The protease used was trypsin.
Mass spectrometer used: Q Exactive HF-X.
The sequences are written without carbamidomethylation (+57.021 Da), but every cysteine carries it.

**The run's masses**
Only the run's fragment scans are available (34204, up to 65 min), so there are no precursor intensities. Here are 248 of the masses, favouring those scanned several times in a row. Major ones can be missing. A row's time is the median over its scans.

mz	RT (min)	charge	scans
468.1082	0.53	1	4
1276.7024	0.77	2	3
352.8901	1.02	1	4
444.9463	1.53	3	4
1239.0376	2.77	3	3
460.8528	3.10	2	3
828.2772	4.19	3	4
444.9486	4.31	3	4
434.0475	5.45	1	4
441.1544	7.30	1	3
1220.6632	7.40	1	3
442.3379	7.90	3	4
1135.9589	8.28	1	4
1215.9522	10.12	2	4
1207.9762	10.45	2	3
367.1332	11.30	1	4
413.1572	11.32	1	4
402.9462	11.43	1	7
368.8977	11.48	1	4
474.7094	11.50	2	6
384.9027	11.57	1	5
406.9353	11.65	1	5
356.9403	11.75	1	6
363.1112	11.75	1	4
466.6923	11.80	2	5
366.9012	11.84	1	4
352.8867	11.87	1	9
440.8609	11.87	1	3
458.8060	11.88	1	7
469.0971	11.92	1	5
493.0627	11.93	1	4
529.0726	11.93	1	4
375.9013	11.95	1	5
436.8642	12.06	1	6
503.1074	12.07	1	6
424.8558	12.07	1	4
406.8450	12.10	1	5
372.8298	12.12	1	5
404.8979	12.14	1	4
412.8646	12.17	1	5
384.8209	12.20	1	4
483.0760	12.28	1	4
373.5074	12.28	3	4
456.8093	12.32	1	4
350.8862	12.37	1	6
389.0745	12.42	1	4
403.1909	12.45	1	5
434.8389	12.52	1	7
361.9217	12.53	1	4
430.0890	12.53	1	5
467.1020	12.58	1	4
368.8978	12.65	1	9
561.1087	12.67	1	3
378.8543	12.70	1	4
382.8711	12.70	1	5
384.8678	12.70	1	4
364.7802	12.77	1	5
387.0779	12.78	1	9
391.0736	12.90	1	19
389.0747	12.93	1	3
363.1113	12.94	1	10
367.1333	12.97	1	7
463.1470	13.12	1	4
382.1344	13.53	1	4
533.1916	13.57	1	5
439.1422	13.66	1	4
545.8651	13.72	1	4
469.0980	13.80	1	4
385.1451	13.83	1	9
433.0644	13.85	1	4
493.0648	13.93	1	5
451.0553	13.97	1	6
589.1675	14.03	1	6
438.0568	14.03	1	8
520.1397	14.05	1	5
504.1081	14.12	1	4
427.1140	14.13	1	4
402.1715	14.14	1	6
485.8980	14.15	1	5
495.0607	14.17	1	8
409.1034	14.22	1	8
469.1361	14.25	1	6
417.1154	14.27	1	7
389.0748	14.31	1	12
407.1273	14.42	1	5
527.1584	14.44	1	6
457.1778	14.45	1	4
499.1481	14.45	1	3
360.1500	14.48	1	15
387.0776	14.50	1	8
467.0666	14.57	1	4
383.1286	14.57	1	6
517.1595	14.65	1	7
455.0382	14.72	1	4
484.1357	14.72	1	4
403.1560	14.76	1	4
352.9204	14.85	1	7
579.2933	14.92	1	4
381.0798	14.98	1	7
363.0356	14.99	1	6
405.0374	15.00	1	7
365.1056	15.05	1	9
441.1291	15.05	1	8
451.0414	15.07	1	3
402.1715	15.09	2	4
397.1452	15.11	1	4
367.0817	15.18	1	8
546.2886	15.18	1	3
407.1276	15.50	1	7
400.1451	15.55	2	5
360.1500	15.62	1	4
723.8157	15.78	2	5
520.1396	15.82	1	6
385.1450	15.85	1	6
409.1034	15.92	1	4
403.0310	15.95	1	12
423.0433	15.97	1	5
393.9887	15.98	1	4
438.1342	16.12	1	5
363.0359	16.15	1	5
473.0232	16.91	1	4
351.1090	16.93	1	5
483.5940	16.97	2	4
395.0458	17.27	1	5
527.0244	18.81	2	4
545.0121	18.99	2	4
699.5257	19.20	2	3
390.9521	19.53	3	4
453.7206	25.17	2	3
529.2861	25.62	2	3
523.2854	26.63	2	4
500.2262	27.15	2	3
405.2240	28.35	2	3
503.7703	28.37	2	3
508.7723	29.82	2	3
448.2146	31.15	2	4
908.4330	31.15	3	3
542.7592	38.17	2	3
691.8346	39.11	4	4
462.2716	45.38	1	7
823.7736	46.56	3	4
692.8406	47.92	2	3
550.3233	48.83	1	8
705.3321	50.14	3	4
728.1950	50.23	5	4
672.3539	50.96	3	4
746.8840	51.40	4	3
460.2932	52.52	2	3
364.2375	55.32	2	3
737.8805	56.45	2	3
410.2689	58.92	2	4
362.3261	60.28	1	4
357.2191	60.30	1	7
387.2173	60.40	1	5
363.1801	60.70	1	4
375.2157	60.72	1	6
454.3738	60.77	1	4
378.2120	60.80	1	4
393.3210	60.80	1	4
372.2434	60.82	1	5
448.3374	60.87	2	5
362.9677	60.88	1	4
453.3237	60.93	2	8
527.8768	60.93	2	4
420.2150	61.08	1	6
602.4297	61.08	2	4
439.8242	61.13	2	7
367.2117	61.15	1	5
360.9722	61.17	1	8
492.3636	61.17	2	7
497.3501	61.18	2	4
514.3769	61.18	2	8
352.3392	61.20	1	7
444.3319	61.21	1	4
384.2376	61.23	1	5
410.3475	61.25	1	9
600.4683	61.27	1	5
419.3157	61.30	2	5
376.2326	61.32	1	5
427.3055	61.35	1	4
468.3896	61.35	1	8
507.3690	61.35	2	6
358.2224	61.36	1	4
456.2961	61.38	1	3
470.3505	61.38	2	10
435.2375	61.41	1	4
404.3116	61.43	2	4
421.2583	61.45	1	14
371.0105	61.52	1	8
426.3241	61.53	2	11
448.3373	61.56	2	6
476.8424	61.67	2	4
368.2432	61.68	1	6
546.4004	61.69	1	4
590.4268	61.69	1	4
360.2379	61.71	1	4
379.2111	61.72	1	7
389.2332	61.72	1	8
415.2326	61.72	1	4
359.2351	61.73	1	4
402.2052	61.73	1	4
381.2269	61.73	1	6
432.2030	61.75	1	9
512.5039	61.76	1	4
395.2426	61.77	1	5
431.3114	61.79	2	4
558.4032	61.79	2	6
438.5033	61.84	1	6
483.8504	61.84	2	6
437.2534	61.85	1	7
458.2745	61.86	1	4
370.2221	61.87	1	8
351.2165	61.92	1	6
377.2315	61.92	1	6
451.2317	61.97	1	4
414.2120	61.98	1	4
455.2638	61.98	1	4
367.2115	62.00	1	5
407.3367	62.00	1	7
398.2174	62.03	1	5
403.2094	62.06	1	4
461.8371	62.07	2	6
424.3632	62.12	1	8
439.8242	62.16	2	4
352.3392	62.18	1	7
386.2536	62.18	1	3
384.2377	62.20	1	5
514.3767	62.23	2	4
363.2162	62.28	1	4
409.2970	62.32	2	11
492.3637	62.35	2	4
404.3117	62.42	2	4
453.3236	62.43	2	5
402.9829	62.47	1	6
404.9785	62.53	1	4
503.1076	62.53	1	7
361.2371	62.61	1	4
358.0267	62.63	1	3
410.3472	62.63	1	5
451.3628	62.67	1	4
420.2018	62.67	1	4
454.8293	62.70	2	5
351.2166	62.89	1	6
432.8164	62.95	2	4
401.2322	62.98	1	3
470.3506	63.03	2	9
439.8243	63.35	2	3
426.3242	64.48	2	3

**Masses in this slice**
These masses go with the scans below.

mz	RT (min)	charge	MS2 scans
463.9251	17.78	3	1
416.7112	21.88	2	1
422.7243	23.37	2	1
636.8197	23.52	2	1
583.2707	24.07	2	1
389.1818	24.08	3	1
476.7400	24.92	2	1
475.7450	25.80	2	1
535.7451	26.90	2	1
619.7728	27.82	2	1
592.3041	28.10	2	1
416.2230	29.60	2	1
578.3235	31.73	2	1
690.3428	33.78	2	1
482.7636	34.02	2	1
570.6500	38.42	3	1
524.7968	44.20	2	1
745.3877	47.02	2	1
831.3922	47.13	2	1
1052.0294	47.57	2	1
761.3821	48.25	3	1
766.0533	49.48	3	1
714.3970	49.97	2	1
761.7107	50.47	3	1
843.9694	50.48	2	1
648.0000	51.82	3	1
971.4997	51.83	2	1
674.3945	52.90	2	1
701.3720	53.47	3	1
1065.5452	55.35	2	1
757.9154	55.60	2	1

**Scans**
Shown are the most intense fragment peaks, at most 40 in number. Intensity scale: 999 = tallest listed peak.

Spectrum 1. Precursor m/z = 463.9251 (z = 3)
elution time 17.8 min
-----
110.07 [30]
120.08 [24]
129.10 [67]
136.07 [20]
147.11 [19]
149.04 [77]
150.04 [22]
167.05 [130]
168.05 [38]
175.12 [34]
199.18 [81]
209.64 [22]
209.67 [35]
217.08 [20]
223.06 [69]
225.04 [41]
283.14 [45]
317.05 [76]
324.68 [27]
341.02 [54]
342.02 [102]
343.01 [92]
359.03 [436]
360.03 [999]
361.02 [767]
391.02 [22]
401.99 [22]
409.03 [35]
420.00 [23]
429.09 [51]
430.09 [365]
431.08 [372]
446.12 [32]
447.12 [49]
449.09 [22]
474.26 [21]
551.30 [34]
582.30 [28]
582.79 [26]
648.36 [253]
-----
Annotated peaks: 175.12 = y1; 551.30 = y5; 648.36 = y6; 324.68 = y6^2; 474.26 = y9^2; 582.30 = y11^2; 199.18 = a2; 110.07 = Imm-H
Peptide call: ILSENGKPPAAHR
Estimated probability: 0.90

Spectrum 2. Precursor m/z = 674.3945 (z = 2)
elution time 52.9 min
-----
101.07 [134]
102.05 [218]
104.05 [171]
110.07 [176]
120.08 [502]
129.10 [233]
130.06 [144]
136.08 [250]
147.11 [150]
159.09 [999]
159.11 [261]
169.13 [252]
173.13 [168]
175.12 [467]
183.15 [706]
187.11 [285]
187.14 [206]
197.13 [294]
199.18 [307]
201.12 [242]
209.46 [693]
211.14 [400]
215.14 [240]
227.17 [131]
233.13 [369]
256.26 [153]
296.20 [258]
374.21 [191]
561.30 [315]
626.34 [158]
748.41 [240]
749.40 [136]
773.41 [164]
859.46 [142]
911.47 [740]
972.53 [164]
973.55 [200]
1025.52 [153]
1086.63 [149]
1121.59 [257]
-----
Annotated peaks: -
Peptide call: unassigned

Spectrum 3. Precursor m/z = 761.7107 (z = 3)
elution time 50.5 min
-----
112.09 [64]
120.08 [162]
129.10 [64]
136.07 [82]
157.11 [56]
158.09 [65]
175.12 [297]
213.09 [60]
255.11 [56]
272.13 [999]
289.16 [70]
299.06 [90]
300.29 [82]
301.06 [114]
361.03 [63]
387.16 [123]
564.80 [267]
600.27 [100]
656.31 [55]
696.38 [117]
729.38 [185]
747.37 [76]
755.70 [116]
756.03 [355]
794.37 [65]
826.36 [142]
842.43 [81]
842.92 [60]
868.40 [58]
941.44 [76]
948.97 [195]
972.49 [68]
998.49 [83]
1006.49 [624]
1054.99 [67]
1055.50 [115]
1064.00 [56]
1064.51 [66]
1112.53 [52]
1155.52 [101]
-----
Annotated peaks: 175.12 = y1; 289.16 = y3; 696.38 = y6; 972.49 = y8; 564.80 = y9^2; 729.38 = y12^2; 842.43 = y14^2; 948.97 = y16^2; 1006.49 = y17^2; 1064.00 = y18^2; 272.13 = b2; 387.16 = b3; 600.27 = b5; 826.36 = b7; 1155.52 = b10; 656.31 = b11^2; 794.37 = b13^2; 941.44 = b15^2; 1054.99 = b18^2; 157.11 = y1-18; 158.09 = y1-17; 1055.50 = y18-17^2; 255.11 = b2-17; 755.70 = precursor-18^3; 756.03 = precursor-17^3; 112.09 = Imm-R-17; 120.08 = Imm-F
Peptide call: RN(+0.98)DVNPEITDRFEFFIGGR
Estimated probability: 0.99

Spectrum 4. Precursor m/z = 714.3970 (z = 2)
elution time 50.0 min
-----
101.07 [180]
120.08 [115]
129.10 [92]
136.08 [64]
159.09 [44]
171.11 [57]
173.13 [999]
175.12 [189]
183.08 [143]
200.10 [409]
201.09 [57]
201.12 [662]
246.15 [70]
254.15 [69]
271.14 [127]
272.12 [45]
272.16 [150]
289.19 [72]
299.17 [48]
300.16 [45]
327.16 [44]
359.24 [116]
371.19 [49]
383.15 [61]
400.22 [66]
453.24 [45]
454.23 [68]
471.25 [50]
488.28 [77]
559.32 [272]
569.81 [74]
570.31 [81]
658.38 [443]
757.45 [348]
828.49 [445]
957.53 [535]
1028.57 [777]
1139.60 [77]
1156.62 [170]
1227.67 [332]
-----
Annotated peaks: 175.12 = y1; 246.15 = y2; 359.24 = y3; 488.28 = y4; 559.32 = y5; 658.38 = y6; 757.45 = y7; 828.49 = y8; 957.53 = y9; 1028.57 = y10; 1156.62 = y11; 1227.67 = y12; 201.12 = b2; 272.16 = b3; 400.22 = b4; 471.25 = b5; 1139.60 = y11-17; 569.81 = y11-18^2; 570.31 = y11-17^2; 254.15 = b3-18; 453.24 = b5-18; 454.23 = b5-17; 173.13 = a2; 171.11 = int(VA); 183.08 = int(AE-18); 200.10 = int(AQ); 201.09 = int(AE); 271.14 = int(AQA); 272.12 = int(AEA); 299.17 = int(VAQ); 300.16 = int(EAV); 371.19 = int(AEAV); 101.07 = Imm-Q
Peptide call: TVAQAEAVVAELAR
Estimated probability: 0.99

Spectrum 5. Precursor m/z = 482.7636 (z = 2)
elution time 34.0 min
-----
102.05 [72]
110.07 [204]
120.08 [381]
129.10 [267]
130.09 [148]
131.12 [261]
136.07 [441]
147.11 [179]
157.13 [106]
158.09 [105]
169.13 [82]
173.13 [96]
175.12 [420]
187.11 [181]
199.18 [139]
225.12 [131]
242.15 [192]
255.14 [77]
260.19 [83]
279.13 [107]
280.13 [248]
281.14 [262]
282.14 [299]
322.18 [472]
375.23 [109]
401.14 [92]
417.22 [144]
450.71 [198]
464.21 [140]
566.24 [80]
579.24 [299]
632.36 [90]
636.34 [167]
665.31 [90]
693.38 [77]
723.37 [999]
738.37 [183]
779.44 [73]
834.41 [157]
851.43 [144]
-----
Annotated peaks: 175.12 = y1; 375.23 = y3; 636.34 = y6; 723.37 = y7; 851.43 = y8; 242.15 = b2; 158.09 = y1-17; 834.41 = y8-17; 417.22 = y8-18^2; 225.12 = b2-17; 120.08 = Imm-F
Peptide call: IQSGGFSLR
Estimated probability: 0.99

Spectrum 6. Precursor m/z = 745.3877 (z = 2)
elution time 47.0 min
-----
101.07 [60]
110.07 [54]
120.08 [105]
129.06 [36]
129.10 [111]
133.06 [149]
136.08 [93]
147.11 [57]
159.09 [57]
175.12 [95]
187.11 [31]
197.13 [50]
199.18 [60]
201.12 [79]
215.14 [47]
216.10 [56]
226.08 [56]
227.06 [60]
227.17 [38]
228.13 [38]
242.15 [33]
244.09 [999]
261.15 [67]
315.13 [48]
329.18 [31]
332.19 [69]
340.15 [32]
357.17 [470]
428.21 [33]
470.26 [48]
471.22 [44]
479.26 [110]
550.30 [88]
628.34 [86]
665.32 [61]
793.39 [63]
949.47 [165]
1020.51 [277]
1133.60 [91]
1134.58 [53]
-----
Annotated peaks: 147.11 = y1; 261.15 = y2; 332.19 = y3; 479.26 = y4; 550.30 = y5; 665.32 = y6; 949.47 = y9; 1020.51 = y10; 1133.60 = y11; 244.09 = b2; 357.17 = b3; 470.26 = b4; 129.10 = y1-18; 226.08 = b2-18; 227.06 = b2-17; 340.15 = b3-17; 216.10 = a2; 329.18 = a3; 129.06 = int(AG); 199.18 = int(LI-28); 227.17 = int(LI); 228.13 = int(VQ); 242.15 = int(QL); 315.13 = int(QDA); 101.07 = Imm-Q; 120.08 = Imm-F
Peptide call: DQLIAGVQDAFANK
Estimated probability: 0.99

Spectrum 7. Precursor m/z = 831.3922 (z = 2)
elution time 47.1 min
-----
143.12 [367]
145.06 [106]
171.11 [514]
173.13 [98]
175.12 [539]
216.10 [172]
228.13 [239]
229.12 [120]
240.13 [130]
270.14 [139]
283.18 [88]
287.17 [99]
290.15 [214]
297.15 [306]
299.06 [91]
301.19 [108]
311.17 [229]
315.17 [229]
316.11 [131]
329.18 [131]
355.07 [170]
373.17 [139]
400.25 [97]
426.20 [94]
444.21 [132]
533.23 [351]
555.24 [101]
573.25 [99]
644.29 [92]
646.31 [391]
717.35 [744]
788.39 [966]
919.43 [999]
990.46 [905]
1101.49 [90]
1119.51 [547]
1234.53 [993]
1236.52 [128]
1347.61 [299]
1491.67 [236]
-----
Annotated peaks: 175.12 = y1; 290.15 = y2; 533.23 = y4; 646.31 = y5; 717.35 = y6; 788.39 = y7; 919.43 = y8; 990.46 = y9; 1119.51 = y10; 1234.53 = y11; 1347.61 = y12; 1491.67 = y14; 171.11 = b2; 228.13 = b3; 315.17 = b4; 1101.49 = y10-18; 297.15 = b4-18; 143.12 = a2; 287.17 = a4; 145.06 = int(GS); 216.10 = int(AGS); 229.12 = int(LD); 316.11 = int(DEA); 329.18 = int(AGSL); 373.17 = int(GSLD)
Peptide call: VAGSLDEAMAALNEDR
Estimated probability: 0.99

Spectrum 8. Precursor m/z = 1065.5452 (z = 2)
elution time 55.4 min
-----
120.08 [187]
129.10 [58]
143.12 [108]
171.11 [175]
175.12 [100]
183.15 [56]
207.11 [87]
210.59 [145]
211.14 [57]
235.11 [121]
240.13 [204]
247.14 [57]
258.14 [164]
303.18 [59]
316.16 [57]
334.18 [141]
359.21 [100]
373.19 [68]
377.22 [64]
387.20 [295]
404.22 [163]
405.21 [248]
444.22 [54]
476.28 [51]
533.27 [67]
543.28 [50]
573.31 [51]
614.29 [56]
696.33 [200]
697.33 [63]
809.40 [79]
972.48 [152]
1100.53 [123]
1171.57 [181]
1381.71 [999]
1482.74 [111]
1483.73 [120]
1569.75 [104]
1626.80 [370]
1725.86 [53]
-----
Annotated peaks: 175.12 = y1; 303.18 = y3; 404.22 = y4; 533.27 = y5; 696.33 = y6; 809.40 = y7; 972.48 = y8; 1100.53 = y9; 1171.57 = y10; 1381.71 = y12; 1482.74 = y13; 1626.80 = y15; 1725.86 = y16; 171.11 = b2; 258.14 = b3; 405.21 = b4; 240.13 = b3-18; 387.20 = b4-18; 143.12 = a2; 377.22 = a4; 183.15 = int(PI-28); 207.11 = int(SF-28); 211.14 = int(PI); 235.11 = int(SF); 247.14 = int(FV); 316.16 = int(VSF-18); 334.18 = int(VSF); 120.08 = Imm-F; 1483.73 = y13+i
Peptide call: AVSFVGSTPIAQYIYETGAR
Estimated probability: 0.99

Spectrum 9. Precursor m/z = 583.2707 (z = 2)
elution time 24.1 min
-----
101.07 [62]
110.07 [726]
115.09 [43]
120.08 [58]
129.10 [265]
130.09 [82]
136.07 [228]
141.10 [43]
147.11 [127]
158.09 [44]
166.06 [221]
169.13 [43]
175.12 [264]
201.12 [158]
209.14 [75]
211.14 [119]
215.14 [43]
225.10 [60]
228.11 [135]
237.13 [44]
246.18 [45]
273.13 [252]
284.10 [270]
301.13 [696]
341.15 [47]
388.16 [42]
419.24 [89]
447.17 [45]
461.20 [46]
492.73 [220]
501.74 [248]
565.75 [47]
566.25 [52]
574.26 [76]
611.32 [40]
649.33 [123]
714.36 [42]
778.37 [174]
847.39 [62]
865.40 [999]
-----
Annotated peaks: 175.12 = y1; 419.24 = y3; 649.33 = y5; 778.37 = y6; 865.40 = y7; 501.74 = y8^2; 301.13 = b2; 388.16 = b3; 158.09 = y1-17; 847.39 = y7-18; 492.73 = y8-18^2; 273.13 = a2; 574.26 = precursor-18^2; 225.10 = int(HS); 447.17 = int(SETE); 110.07 = Imm-H; 136.07 = Imm-Y
Peptide call: YHSETELMR
Estimated probability: 0.99

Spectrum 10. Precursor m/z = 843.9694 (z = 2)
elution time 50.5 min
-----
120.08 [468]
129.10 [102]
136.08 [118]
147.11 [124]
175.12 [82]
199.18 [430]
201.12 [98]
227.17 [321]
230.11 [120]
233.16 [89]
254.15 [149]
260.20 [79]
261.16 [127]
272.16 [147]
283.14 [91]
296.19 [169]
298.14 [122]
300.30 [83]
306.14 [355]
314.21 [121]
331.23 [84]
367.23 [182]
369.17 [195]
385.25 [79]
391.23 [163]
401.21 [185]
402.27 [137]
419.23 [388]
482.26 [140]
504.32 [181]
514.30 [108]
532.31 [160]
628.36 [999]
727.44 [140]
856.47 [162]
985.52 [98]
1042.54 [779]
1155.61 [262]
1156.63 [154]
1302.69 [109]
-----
Annotated peaks: 147.11 = y1; 260.20 = y2; 331.23 = y3; 402.27 = y4; 628.36 = y6; 727.44 = y7; 856.47 = y8; 985.52 = y9; 1042.54 = y10; 1155.61 = y11; 1302.69 = y12; 227.17 = b2; 314.21 = b3; 385.25 = b4; 532.31 = b5; 1156.63 = b11; 129.10 = y1-18; 296.19 = b3-18; 367.23 = b4-18; 514.30 = b5-18; 199.18 = a2; 504.32 = a5; 201.12 = int(LS); 233.16 = int(FI-28); 254.15 = int(LSA-18); 261.16 = int(FI); 272.16 = int(LSA); 298.14 = int(PEA); 306.14 = int(SAF); 369.17 = int(PEAA); 419.23 = int(LSAF); 482.26 = int(PEAAL); 120.08 = Imm-F
Peptide call: ILSAFIGEEVPEAALK
Estimated probability: 0.99

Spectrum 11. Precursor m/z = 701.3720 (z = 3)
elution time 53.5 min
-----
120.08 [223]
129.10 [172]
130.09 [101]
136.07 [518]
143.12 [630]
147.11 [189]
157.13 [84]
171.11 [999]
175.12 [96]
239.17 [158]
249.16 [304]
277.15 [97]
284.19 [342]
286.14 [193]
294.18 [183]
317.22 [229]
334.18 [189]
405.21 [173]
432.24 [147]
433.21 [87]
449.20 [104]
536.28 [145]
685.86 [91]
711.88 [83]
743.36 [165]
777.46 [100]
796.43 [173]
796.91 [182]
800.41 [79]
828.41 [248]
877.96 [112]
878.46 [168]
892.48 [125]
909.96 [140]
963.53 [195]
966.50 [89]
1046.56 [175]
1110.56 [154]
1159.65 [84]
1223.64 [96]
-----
Annotated peaks: 147.11 = y1; 294.18 = y2; 536.28 = y4; 777.46 = y6; 892.48 = y7; 963.53 = y8; 1110.56 = y9; 1223.64 = y10; 685.86 = y11^2; 743.36 = y12^2; 909.96 = y15^2; 966.50 = y16^2; 171.11 = b2; 284.19 = b3; 129.10 = y1-18; 130.09 = y1-17; 277.15 = y2-17; 405.21 = y3-17; 1046.56 = y9-64; 1159.65 = y10-64; 877.96 = y15-64^2; 143.12 = a2; 286.14 = int(GID); 334.18 = int(LYG); 433.21 = int(GIDF); 449.20 = int(YGID); 120.08 = Imm-F; 136.07 = Imm-Y; 878.46 = y15-64^2+i
Peptide call: VALYGIDFLM(+15.99)ADKLNQFK
Estimated probability: 0.99

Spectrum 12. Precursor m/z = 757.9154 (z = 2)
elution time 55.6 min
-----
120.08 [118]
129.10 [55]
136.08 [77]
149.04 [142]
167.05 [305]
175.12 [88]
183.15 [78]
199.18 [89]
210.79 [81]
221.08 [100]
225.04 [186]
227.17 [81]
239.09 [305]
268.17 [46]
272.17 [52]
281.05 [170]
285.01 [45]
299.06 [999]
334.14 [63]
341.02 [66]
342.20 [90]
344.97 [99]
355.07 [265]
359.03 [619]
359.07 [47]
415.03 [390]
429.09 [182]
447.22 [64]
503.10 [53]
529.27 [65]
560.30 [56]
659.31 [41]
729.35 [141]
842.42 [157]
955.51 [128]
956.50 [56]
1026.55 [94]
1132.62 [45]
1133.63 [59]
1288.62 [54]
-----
Annotated peaks: 175.12 = y1; 272.17 = y2; 529.27 = y5; 729.35 = y7; 842.42 = y8; 955.51 = y9; 1026.55 = y10; 1288.62 = y12; 227.17 = b2; 342.20 = b3; 560.30 = b5; 199.18 = a2; 120.08 = Imm-F
Peptide call: LLDFALLAEGEAPR
Estimated probability: 0.99

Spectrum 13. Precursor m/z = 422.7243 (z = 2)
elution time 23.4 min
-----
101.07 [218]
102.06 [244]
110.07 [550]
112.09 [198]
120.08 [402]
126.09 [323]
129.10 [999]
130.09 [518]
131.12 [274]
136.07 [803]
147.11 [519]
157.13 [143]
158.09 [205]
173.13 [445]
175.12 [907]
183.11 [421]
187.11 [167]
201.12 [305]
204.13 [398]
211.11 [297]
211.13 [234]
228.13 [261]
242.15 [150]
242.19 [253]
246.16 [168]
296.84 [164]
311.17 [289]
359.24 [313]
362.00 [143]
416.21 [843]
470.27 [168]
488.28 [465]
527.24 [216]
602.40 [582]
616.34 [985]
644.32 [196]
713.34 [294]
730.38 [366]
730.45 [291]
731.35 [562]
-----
Annotated peaks: 147.11 = y1; 204.13 = y2; 416.21 = y4; 644.32 = y6; 731.35 = y7; 201.12 = b2; 129.10 = y1-18; 130.09 = y1-17; 187.11 = y2-17; 527.24 = y5-18; 713.34 = y7-18; 183.11 = b2-18; 173.13 = a2; 102.06 = Imm-E
Peptide call: ISVEPDGK
Estimated probability: 0.98

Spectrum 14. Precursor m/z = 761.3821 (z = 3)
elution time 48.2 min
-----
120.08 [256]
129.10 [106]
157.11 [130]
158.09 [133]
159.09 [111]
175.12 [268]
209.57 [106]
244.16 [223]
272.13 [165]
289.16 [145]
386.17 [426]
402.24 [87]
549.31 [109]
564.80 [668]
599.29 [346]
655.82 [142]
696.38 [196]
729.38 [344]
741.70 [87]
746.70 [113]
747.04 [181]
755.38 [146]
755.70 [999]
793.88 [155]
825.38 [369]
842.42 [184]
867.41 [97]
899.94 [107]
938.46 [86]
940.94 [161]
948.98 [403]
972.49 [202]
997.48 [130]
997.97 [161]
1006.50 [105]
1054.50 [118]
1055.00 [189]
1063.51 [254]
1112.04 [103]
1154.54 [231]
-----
Against scan 3, the neutral mass is about 0.99 Da lighter. Shared peaks include that scan's y3, y6, y8, y9^2, y12^2, y14^2, y16^2 and y17^2. Shifted by that mass, divided by the ion's charge: scan 3's b3 to 386.17, b5 to 599.29, b7 to 825.38, b10 to 1154.54, b11^2 to 655.82.
Annotated peaks: 175.12 = y1; 289.16 = y3; 402.24 = y4; 549.31 = y5; 696.38 = y6; 972.49 = y8; 564.80 = y9^2; 729.38 = y12^2; 842.42 = y14^2; 948.98 = y16^2; 1006.50 = y17^2; 1063.51 = y18^2; 386.17 = b3; 599.29 = b5; 825.38 = b7; 938.46 = b8; 1154.54 = b10; 655.82 = b11^2; 793.88 = b13^2; 867.41 = b14^2; 940.94 = b15^2; 997.48 = b16^2; 1054.50 = b18^2; 157.11 = y1-18; 158.09 = y1-17; 272.13 = y3-17; 997.97 = y17-17^2; 1055.00 = y18-17^2; 755.38 = precursor-18^3; 755.70 = precursor-17^3; 120.08 = Imm-F
Peptide call: RNDVNPEITDRFEFFIGGR
Estimated probability: 0.99

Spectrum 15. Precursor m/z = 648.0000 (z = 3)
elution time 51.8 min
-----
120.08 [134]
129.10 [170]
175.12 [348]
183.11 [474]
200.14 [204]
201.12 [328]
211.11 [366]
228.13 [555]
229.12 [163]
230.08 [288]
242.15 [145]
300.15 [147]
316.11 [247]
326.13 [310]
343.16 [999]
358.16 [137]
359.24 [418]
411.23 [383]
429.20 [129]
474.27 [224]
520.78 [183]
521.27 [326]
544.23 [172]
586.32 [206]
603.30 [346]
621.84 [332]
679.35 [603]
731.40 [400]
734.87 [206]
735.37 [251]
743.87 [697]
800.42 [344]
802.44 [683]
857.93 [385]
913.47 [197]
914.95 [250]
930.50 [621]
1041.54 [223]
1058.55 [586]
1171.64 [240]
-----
Annotated peaks: 175.12 = y1; 359.24 = y3; 474.27 = y4; 603.30 = y5; 731.40 = y6; 802.44 = y7; 930.50 = y8; 1058.55 = y9; 1171.64 = y10; 586.32 = y10^2; 621.84 = y11^2; 679.35 = y12^2; 743.87 = y13^2; 800.42 = y14^2; 857.93 = y15^2; 914.95 = y16^2; 228.13 = b2; 343.16 = b3; 734.87 = b13^2; 913.47 = y8-17; 520.78 = y9-18^2; 521.27 = y9-17^2; 735.37 = y13-17^2; 211.11 = b2-17; 326.13 = b3-17; 200.14 = a2; 201.12 = int(DL-28); 229.12 = int(DL); 230.08 = int(ND); 242.15 = int(LQ); 300.15 = int(DAL); 316.11 = int(EDA); 358.16 = int(DLE); 429.20 = int(LEDA)
Peptide call: LNDLEDALQQAKEDLAR
Estimated probability: 0.99

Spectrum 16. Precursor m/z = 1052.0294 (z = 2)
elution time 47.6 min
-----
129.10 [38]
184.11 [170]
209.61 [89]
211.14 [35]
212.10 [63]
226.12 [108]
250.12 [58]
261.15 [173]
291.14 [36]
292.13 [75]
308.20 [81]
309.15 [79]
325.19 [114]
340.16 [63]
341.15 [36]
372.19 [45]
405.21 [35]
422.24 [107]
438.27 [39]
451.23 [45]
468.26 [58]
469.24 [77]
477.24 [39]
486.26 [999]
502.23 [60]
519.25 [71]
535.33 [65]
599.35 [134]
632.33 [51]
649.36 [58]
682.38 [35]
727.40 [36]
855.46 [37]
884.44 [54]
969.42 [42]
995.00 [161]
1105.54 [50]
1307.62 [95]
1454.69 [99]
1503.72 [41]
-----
Annotated peaks: 261.15 = y2; 486.26 = y4; 599.35 = y5; 727.40 = y6; 855.46 = y7; 1307.62 = y11; 1454.69 = y12; 995.00 = y17^2; 212.10 = b2; 309.15 = b3; 422.24 = b4; 649.36 = b6; 129.10 = y1-18; 372.19 = y3-17; 468.26 = y4-18; 469.24 = y4-17; 291.14 = b3-18; 292.13 = b3-17; 405.21 = b4-17; 519.25 = b5-17; 632.33 = b6-17; 184.11 = a2; 211.14 = int(PL); 226.12 = int(PQ); 308.20 = int(PPL); 325.19 = int(PLN); 340.16 = int(PQN); 438.27 = int(PLNL); 682.38 = int(PPLNLF)
Peptide call: NPPLNLFSDSYQQLPQNK
Estimated probability: 0.99

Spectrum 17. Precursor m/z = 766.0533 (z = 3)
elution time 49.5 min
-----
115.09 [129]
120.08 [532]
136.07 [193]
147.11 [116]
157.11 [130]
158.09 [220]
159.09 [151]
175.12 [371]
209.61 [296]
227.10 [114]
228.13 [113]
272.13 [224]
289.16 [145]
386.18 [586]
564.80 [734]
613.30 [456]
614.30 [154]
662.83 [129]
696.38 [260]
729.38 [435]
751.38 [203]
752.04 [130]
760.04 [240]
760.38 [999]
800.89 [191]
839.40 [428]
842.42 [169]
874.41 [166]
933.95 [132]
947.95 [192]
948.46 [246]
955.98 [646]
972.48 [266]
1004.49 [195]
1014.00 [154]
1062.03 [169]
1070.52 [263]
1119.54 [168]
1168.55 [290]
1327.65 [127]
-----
Annotated peaks: -
Peptide call: none found

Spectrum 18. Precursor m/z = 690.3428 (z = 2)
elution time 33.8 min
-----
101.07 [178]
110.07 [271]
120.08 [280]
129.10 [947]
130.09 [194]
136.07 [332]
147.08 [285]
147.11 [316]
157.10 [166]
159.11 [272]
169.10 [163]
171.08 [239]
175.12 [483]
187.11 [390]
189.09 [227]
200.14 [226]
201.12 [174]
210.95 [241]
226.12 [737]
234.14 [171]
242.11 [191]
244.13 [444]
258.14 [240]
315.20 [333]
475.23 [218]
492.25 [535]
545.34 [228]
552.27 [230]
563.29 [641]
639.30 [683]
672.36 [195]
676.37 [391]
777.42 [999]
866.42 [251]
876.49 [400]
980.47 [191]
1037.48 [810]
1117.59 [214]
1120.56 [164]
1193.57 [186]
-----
Annotated peaks: 175.12 = y1; 492.25 = y4; 563.29 = y5; 676.37 = y6; 777.42 = y7; 876.49 = y8; 1120.56 = y10; 189.09 = b2; 475.23 = y4-17; 552.27 = y10-17^2; 171.08 = b2-18; 242.11 = b3-18; 226.12 = int(APG); 136.07 = Imm-Y
Peptide call: STADEVTIAPGYR
Estimated probability: 0.99

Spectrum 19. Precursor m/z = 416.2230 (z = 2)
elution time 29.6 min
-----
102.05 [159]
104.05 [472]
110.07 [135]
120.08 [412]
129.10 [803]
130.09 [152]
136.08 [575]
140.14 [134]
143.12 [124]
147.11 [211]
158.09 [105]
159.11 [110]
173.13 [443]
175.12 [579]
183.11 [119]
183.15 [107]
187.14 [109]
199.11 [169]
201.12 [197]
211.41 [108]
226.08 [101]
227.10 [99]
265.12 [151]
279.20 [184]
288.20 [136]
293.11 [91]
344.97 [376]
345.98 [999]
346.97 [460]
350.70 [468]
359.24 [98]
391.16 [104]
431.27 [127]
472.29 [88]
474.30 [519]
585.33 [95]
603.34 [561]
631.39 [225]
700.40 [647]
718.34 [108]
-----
Annotated peaks: 175.12 = y1; 288.20 = y2; 474.30 = y4; 603.34 = y5; 700.40 = y6; 350.70 = y6^2; 158.09 = y1-17; 585.33 = y5-18; 102.05 = Imm-E; 104.05 = Imm-M
Peptide call: MPESVLR
Estimated probability: 0.98

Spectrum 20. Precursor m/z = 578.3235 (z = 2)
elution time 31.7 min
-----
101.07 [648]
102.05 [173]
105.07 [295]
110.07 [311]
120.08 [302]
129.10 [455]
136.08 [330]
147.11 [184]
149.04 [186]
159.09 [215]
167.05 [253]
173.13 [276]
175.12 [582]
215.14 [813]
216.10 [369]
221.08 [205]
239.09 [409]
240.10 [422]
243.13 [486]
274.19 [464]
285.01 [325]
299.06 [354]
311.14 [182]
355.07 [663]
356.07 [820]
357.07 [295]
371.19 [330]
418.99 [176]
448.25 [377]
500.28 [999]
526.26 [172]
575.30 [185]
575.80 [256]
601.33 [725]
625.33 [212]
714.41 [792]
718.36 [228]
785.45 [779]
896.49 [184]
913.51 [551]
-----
Annotated peaks: 175.12 = y1; 274.19 = y2; 500.28 = y4; 601.33 = y5; 714.41 = y6; 785.45 = y7; 913.51 = y8; 243.13 = b2; 371.19 = b3; 896.49 = y8-17; 448.25 = y8-18^2; 215.14 = a2; 101.07 = Imm-Q; 102.05 = Imm-E
Peptide call: LEQALTPEVR
Estimated probability: 0.99

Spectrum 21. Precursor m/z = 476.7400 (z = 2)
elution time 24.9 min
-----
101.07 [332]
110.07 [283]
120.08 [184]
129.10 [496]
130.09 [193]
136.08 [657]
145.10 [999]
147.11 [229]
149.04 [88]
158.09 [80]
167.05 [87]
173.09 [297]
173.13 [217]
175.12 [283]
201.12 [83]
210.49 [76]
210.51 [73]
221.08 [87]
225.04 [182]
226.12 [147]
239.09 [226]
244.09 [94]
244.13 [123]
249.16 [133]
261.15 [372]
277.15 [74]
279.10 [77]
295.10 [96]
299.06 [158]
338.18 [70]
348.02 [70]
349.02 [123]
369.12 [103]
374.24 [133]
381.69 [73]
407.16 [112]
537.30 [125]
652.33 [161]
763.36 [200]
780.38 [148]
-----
Annotated peaks: 147.11 = y1; 261.15 = y2; 374.24 = y3; 537.30 = y4; 652.33 = y5; 780.38 = y6; 173.09 = b2; 129.10 = y1-18; 130.09 = y1-17; 244.13 = y2-17; 763.36 = y6-17; 381.69 = y6-18^2; 145.10 = a2; 244.09 = int(QD); 249.16 = int(YL-28); 277.15 = int(YL); 279.10 = int(DY); 407.16 = int(QDY); 101.07 = Imm-Q; 136.08 = Imm-Y
Peptide call: TAQDYLNK
Estimated probability: 0.99

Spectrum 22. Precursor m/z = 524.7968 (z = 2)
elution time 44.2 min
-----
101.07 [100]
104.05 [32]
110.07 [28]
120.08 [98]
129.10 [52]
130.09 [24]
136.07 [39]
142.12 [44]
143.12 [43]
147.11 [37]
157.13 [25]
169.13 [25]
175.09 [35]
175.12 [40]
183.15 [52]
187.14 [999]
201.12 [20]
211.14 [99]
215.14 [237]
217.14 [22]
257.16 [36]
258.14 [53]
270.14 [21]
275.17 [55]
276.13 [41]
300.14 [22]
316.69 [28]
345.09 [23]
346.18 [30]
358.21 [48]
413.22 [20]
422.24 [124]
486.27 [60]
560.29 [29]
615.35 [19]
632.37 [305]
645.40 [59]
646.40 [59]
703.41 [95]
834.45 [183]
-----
Annotated peaks: 147.11 = y1; 275.17 = y2; 422.24 = y3; 632.37 = y5; 316.69 = y5^2; 703.41 = y6; 834.45 = y7; 215.14 = b2; 346.18 = b3; 129.10 = y1-18; 130.09 = y1-17; 257.16 = y2-18; 258.14 = y2-17; 615.35 = y5-17; 187.14 = a2; 183.15 = int(PL-28); 211.14 = int(PL); 276.13 = int(FQ); 300.14 = int(MAP); 358.21 = int(PLF); 413.22 = int(IMAP); 486.27 = int(PLFQ); 101.07 = Imm-Q; 104.05 = Imm-M; 120.08 = Imm-F
Peptide call: TIMAPLFQK
Estimated probability: 0.99

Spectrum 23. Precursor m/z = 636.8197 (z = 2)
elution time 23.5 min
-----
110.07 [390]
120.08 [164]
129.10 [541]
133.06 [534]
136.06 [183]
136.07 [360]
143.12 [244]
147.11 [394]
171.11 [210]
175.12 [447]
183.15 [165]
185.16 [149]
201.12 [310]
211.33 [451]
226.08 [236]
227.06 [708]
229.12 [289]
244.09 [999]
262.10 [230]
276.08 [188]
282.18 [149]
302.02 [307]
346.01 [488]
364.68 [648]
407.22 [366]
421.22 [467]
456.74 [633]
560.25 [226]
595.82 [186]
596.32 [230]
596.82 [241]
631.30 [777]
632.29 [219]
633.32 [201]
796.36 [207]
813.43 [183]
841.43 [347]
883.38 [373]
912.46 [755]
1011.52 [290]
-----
Annotated peaks: 133.06 = y1; 262.10 = y2; 560.25 = b5; 631.30 = b6; 364.68 = b7^2; 841.43 = b8; 421.22 = b8^2; 912.46 = b9; 456.74 = b9^2; 1011.52 = b10; 244.09 = y2-18; 813.43 = a8; 143.12 = int(AV-28); 171.11 = int(AV); 201.12 = int(VE-28); 229.12 = int(VE); 282.18 = int(API); 110.07 = Imm-H
Peptide call: LHGHDAPIAVEN
Estimated probability: 0.99

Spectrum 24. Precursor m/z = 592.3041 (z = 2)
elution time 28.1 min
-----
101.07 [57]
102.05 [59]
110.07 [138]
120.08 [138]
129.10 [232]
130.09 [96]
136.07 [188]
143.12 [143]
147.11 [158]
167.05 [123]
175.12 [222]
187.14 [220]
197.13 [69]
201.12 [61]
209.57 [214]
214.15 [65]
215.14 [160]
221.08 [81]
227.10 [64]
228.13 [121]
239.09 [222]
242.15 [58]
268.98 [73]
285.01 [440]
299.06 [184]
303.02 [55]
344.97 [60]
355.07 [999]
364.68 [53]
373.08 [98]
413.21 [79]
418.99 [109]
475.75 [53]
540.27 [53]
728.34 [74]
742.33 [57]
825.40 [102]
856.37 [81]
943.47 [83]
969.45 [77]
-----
Annotated peaks: 175.12 = y1; 540.27 = y5; 742.33 = y7; 856.37 = y8; 969.45 = y9; 215.14 = b2; 197.13 = b2-18; 187.14 = a2; 110.07 = Imm-H
Peptide call: TLLNAMNHGGR
Estimated probability: 0.99

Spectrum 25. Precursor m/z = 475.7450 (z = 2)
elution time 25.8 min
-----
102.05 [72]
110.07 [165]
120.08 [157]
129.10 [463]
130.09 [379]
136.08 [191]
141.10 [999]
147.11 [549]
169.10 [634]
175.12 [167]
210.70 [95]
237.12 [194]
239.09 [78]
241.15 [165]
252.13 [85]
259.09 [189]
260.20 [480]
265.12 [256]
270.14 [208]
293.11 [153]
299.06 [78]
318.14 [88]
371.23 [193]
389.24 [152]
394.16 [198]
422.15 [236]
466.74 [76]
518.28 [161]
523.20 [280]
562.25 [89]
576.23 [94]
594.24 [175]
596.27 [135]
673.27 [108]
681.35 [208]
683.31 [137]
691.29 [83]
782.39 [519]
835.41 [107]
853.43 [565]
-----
Annotated peaks: 147.11 = y1; 260.20 = y2; 389.24 = y3; 518.28 = y4; 681.35 = y5; 782.39 = y6; 853.43 = y7; 169.10 = b2; 270.14 = b3; 562.25 = b5; 691.29 = b6; 129.10 = y1-18; 130.09 = y1-17; 371.23 = y3-18; 835.41 = y7-18; 252.13 = b3-18; 673.27 = b6-18; 141.10 = a2; 466.74 = precursor-18^2; 237.12 = int(TY-28); 259.09 = int(EE); 265.12 = int(TY); 293.11 = int(YE); 394.16 = int(TYE); 422.15 = int(YEE); 523.20 = int(TYEE); 102.05 = Imm-E; 136.08 = Imm-Y
Peptide call: PATYEEIK
Estimated probability: 0.99

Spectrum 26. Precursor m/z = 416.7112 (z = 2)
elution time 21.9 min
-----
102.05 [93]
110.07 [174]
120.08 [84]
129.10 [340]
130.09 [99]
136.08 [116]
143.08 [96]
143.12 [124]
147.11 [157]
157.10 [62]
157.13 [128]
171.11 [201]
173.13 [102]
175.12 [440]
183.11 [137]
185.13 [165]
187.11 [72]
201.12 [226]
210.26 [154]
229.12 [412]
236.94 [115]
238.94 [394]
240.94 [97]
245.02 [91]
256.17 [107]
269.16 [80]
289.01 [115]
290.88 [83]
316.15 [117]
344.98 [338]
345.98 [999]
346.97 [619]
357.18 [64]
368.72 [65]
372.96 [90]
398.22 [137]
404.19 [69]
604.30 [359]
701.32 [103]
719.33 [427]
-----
Annotated peaks: 175.12 = y1; 404.19 = y3; 604.30 = y5; 719.33 = y6; 229.12 = b2; 316.15 = b3; 701.32 = y6-18; 201.12 = a2
Peptide call: IDSLNDR
Estimated probability: 0.95

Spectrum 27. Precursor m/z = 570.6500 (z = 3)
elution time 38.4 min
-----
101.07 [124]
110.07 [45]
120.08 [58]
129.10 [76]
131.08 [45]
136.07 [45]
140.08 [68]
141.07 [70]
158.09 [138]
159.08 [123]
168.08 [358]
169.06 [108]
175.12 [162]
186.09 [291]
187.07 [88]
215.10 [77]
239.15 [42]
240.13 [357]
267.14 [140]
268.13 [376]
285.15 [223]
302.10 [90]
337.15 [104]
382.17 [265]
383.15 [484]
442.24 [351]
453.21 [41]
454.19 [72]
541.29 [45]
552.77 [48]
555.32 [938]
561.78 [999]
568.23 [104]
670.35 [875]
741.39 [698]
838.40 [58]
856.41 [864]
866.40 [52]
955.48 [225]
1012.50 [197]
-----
Annotated peaks: 175.12 = y1; 541.29 = y9^2; 159.08 = b2; 158.09 = y1-17; 141.07 = b2-18; 131.08 = a2; 101.07 = Imm-Q; 110.07 = Imm-H; 120.08 = Imm-F
Peptide call: SAPFLIHQESNVIVR
Estimated probability: 0.60

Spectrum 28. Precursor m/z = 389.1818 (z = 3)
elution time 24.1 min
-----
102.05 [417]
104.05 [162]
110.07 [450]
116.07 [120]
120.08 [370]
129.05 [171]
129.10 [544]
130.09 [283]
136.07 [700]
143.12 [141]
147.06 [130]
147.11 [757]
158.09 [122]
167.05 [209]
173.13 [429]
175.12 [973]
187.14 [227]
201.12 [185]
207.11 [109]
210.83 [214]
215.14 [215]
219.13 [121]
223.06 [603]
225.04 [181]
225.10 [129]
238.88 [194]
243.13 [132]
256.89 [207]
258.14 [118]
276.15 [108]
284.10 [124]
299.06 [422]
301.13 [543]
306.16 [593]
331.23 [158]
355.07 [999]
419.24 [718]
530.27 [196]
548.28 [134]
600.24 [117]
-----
The same neutral mass as scan 9, in a different charge state and at about the same time. Recurring here: scan 9's b2, y1 and y3.
Annotated peaks: 175.12 = y1; 306.16 = y2; 419.24 = y3; 548.28 = y4; 301.13 = b2; 158.09 = y1-17; 530.27 = y4-18; 600.24 = b5-18; 102.05 = Imm-E; 104.05 = Imm-M; 110.07 = Imm-H; 136.07 = Imm-Y
Peptide call: YHSETELMR
Estimated probability: 0.99

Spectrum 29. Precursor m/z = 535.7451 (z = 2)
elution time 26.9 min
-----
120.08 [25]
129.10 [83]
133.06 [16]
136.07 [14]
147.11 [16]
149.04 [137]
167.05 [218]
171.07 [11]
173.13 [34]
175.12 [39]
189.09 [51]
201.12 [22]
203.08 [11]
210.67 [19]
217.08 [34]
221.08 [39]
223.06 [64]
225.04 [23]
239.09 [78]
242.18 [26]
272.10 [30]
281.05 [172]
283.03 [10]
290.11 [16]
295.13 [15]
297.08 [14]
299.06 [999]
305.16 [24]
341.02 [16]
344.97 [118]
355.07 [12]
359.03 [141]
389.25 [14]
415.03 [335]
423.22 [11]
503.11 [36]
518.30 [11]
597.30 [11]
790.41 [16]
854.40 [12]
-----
Annotated peaks: 147.11 = y1; 597.30 = y5; 854.40 = y8; 217.08 = b2; 129.10 = y1-18; 790.41 = y8-64; 189.09 = a2; 120.08 = Imm-F
Peptide call: SEAGEFGVM(+15.99)K
Estimated probability: 0.90

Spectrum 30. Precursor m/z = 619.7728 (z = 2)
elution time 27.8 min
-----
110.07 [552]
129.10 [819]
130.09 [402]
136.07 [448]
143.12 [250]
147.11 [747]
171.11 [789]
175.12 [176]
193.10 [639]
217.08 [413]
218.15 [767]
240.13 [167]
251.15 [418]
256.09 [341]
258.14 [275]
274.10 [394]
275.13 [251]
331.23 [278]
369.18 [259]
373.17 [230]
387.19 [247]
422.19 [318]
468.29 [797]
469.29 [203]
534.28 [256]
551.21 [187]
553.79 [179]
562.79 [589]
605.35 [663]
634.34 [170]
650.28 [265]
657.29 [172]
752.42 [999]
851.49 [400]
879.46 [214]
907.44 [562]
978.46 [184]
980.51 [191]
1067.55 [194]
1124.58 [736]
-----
Annotated peaks: 147.11 = y1; 551.21 = y4; 650.28 = y5; 129.10 = y1-18; 130.09 = y1-17; 193.10 = a2; 136.07 = Imm-Y
Peptide call: GYDGPVVECDK
Estimated probability: 0.90
Further peaks fit a co-eluting peptide: IGSEVFHHLAK, 2+, precursor 619.34. Ions: 171.11 = b2; 218.15 = y2; 258.14 = b3; 331.23 = y3; 387.19 = b4; 468.29 = y4; 605.35 = y5; 752.42 = y6; 851.49 = y7; 907.44 = b8

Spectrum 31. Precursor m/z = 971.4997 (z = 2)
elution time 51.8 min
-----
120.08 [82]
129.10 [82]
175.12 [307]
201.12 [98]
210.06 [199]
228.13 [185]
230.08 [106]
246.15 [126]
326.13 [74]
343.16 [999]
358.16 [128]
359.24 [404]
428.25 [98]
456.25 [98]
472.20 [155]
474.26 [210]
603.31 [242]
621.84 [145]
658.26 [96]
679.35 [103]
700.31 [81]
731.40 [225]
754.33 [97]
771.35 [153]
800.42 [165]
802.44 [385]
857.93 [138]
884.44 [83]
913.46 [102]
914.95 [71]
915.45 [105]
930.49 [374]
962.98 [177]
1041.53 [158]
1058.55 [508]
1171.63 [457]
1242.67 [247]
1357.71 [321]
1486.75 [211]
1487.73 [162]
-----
The same neutral mass as scan 15, at another charge and at about the same time. The peaks in common include that scan's y8, y9, y10, y11^2, y12^2, y14^2, y15^2 and y16^2.
Annotated peaks: 175.12 = y1; 246.15 = y2; 359.24 = y3; 474.26 = y4; 603.31 = y5; 731.40 = y6; 802.44 = y7; 930.49 = y8; 1058.55 = y9; 1171.63 = y10; 1242.67 = y11; 621.84 = y11^2; 1357.71 = y12; 679.35 = y12^2; 1486.75 = y13; 800.42 = y14^2; 857.93 = y15^2; 914.95 = y16^2; 228.13 = b2; 343.16 = b3; 456.25 = b4; 700.31 = b6; 771.35 = b7; 884.44 = b8; 913.46 = y8-17; 1041.53 = y9-17; 326.13 = b3-17; 754.33 = b7-17; 428.25 = a4; 962.98 = precursor-17^2; 230.08 = int(ND); 358.16 = int(DLE); 472.20 = int(NDLE); 915.45 = y16^2+i
Peptide call: LNDLEDALQQAKEDLAR
Estimated probability: 0.99

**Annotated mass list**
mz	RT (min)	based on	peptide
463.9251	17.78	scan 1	ILSENGKPPAAHR
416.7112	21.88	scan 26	IDSLNDR
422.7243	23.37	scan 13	ISVEPDGK
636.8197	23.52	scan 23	LHGHDAPIAVEN
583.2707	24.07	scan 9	YHSETELMR
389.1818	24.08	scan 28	YHSETELMR
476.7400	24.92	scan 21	TAQDYLNK
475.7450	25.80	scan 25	PATYEEIK
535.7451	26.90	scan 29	SEAGEFGVM(+15.99)K
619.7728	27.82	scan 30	GYDGPVVECDK
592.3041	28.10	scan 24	TLLNAMNHGGR
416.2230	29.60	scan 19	MPESVLR
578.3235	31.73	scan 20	LEQALTPEVR
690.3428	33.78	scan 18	STADEVTIAPGYR
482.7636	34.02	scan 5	IQSGGFSLR
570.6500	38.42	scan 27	SAPFLIHQESNVIVR (uncertain)
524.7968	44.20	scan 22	TIMAPLFQK
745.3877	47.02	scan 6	DQLIAGVQDAFANK
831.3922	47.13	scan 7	VAGSLDEAMAALNEDR
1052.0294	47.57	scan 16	NPPLNLFSDSYQQLPQNK
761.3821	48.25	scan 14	RNDVNPEITDRFEFFIGGR
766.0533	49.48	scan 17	unassigned
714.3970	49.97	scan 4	TVAQAEAVVAELAR
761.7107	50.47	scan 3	RN(+0.98)DVNPEITDRFEFFIGGR
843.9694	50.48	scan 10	ILSAFIGEEVPEAALK
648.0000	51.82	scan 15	LNDLEDALQQAKEDLAR
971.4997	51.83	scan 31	LNDLEDALQQAKEDLAR
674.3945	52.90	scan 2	unassigned
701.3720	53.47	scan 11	VALYGIDFLM(+15.99)ADKLNQFK
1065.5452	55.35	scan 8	AVSFVGSTPIAQYIYETGAR
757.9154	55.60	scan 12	LLDFALLAEGEAPR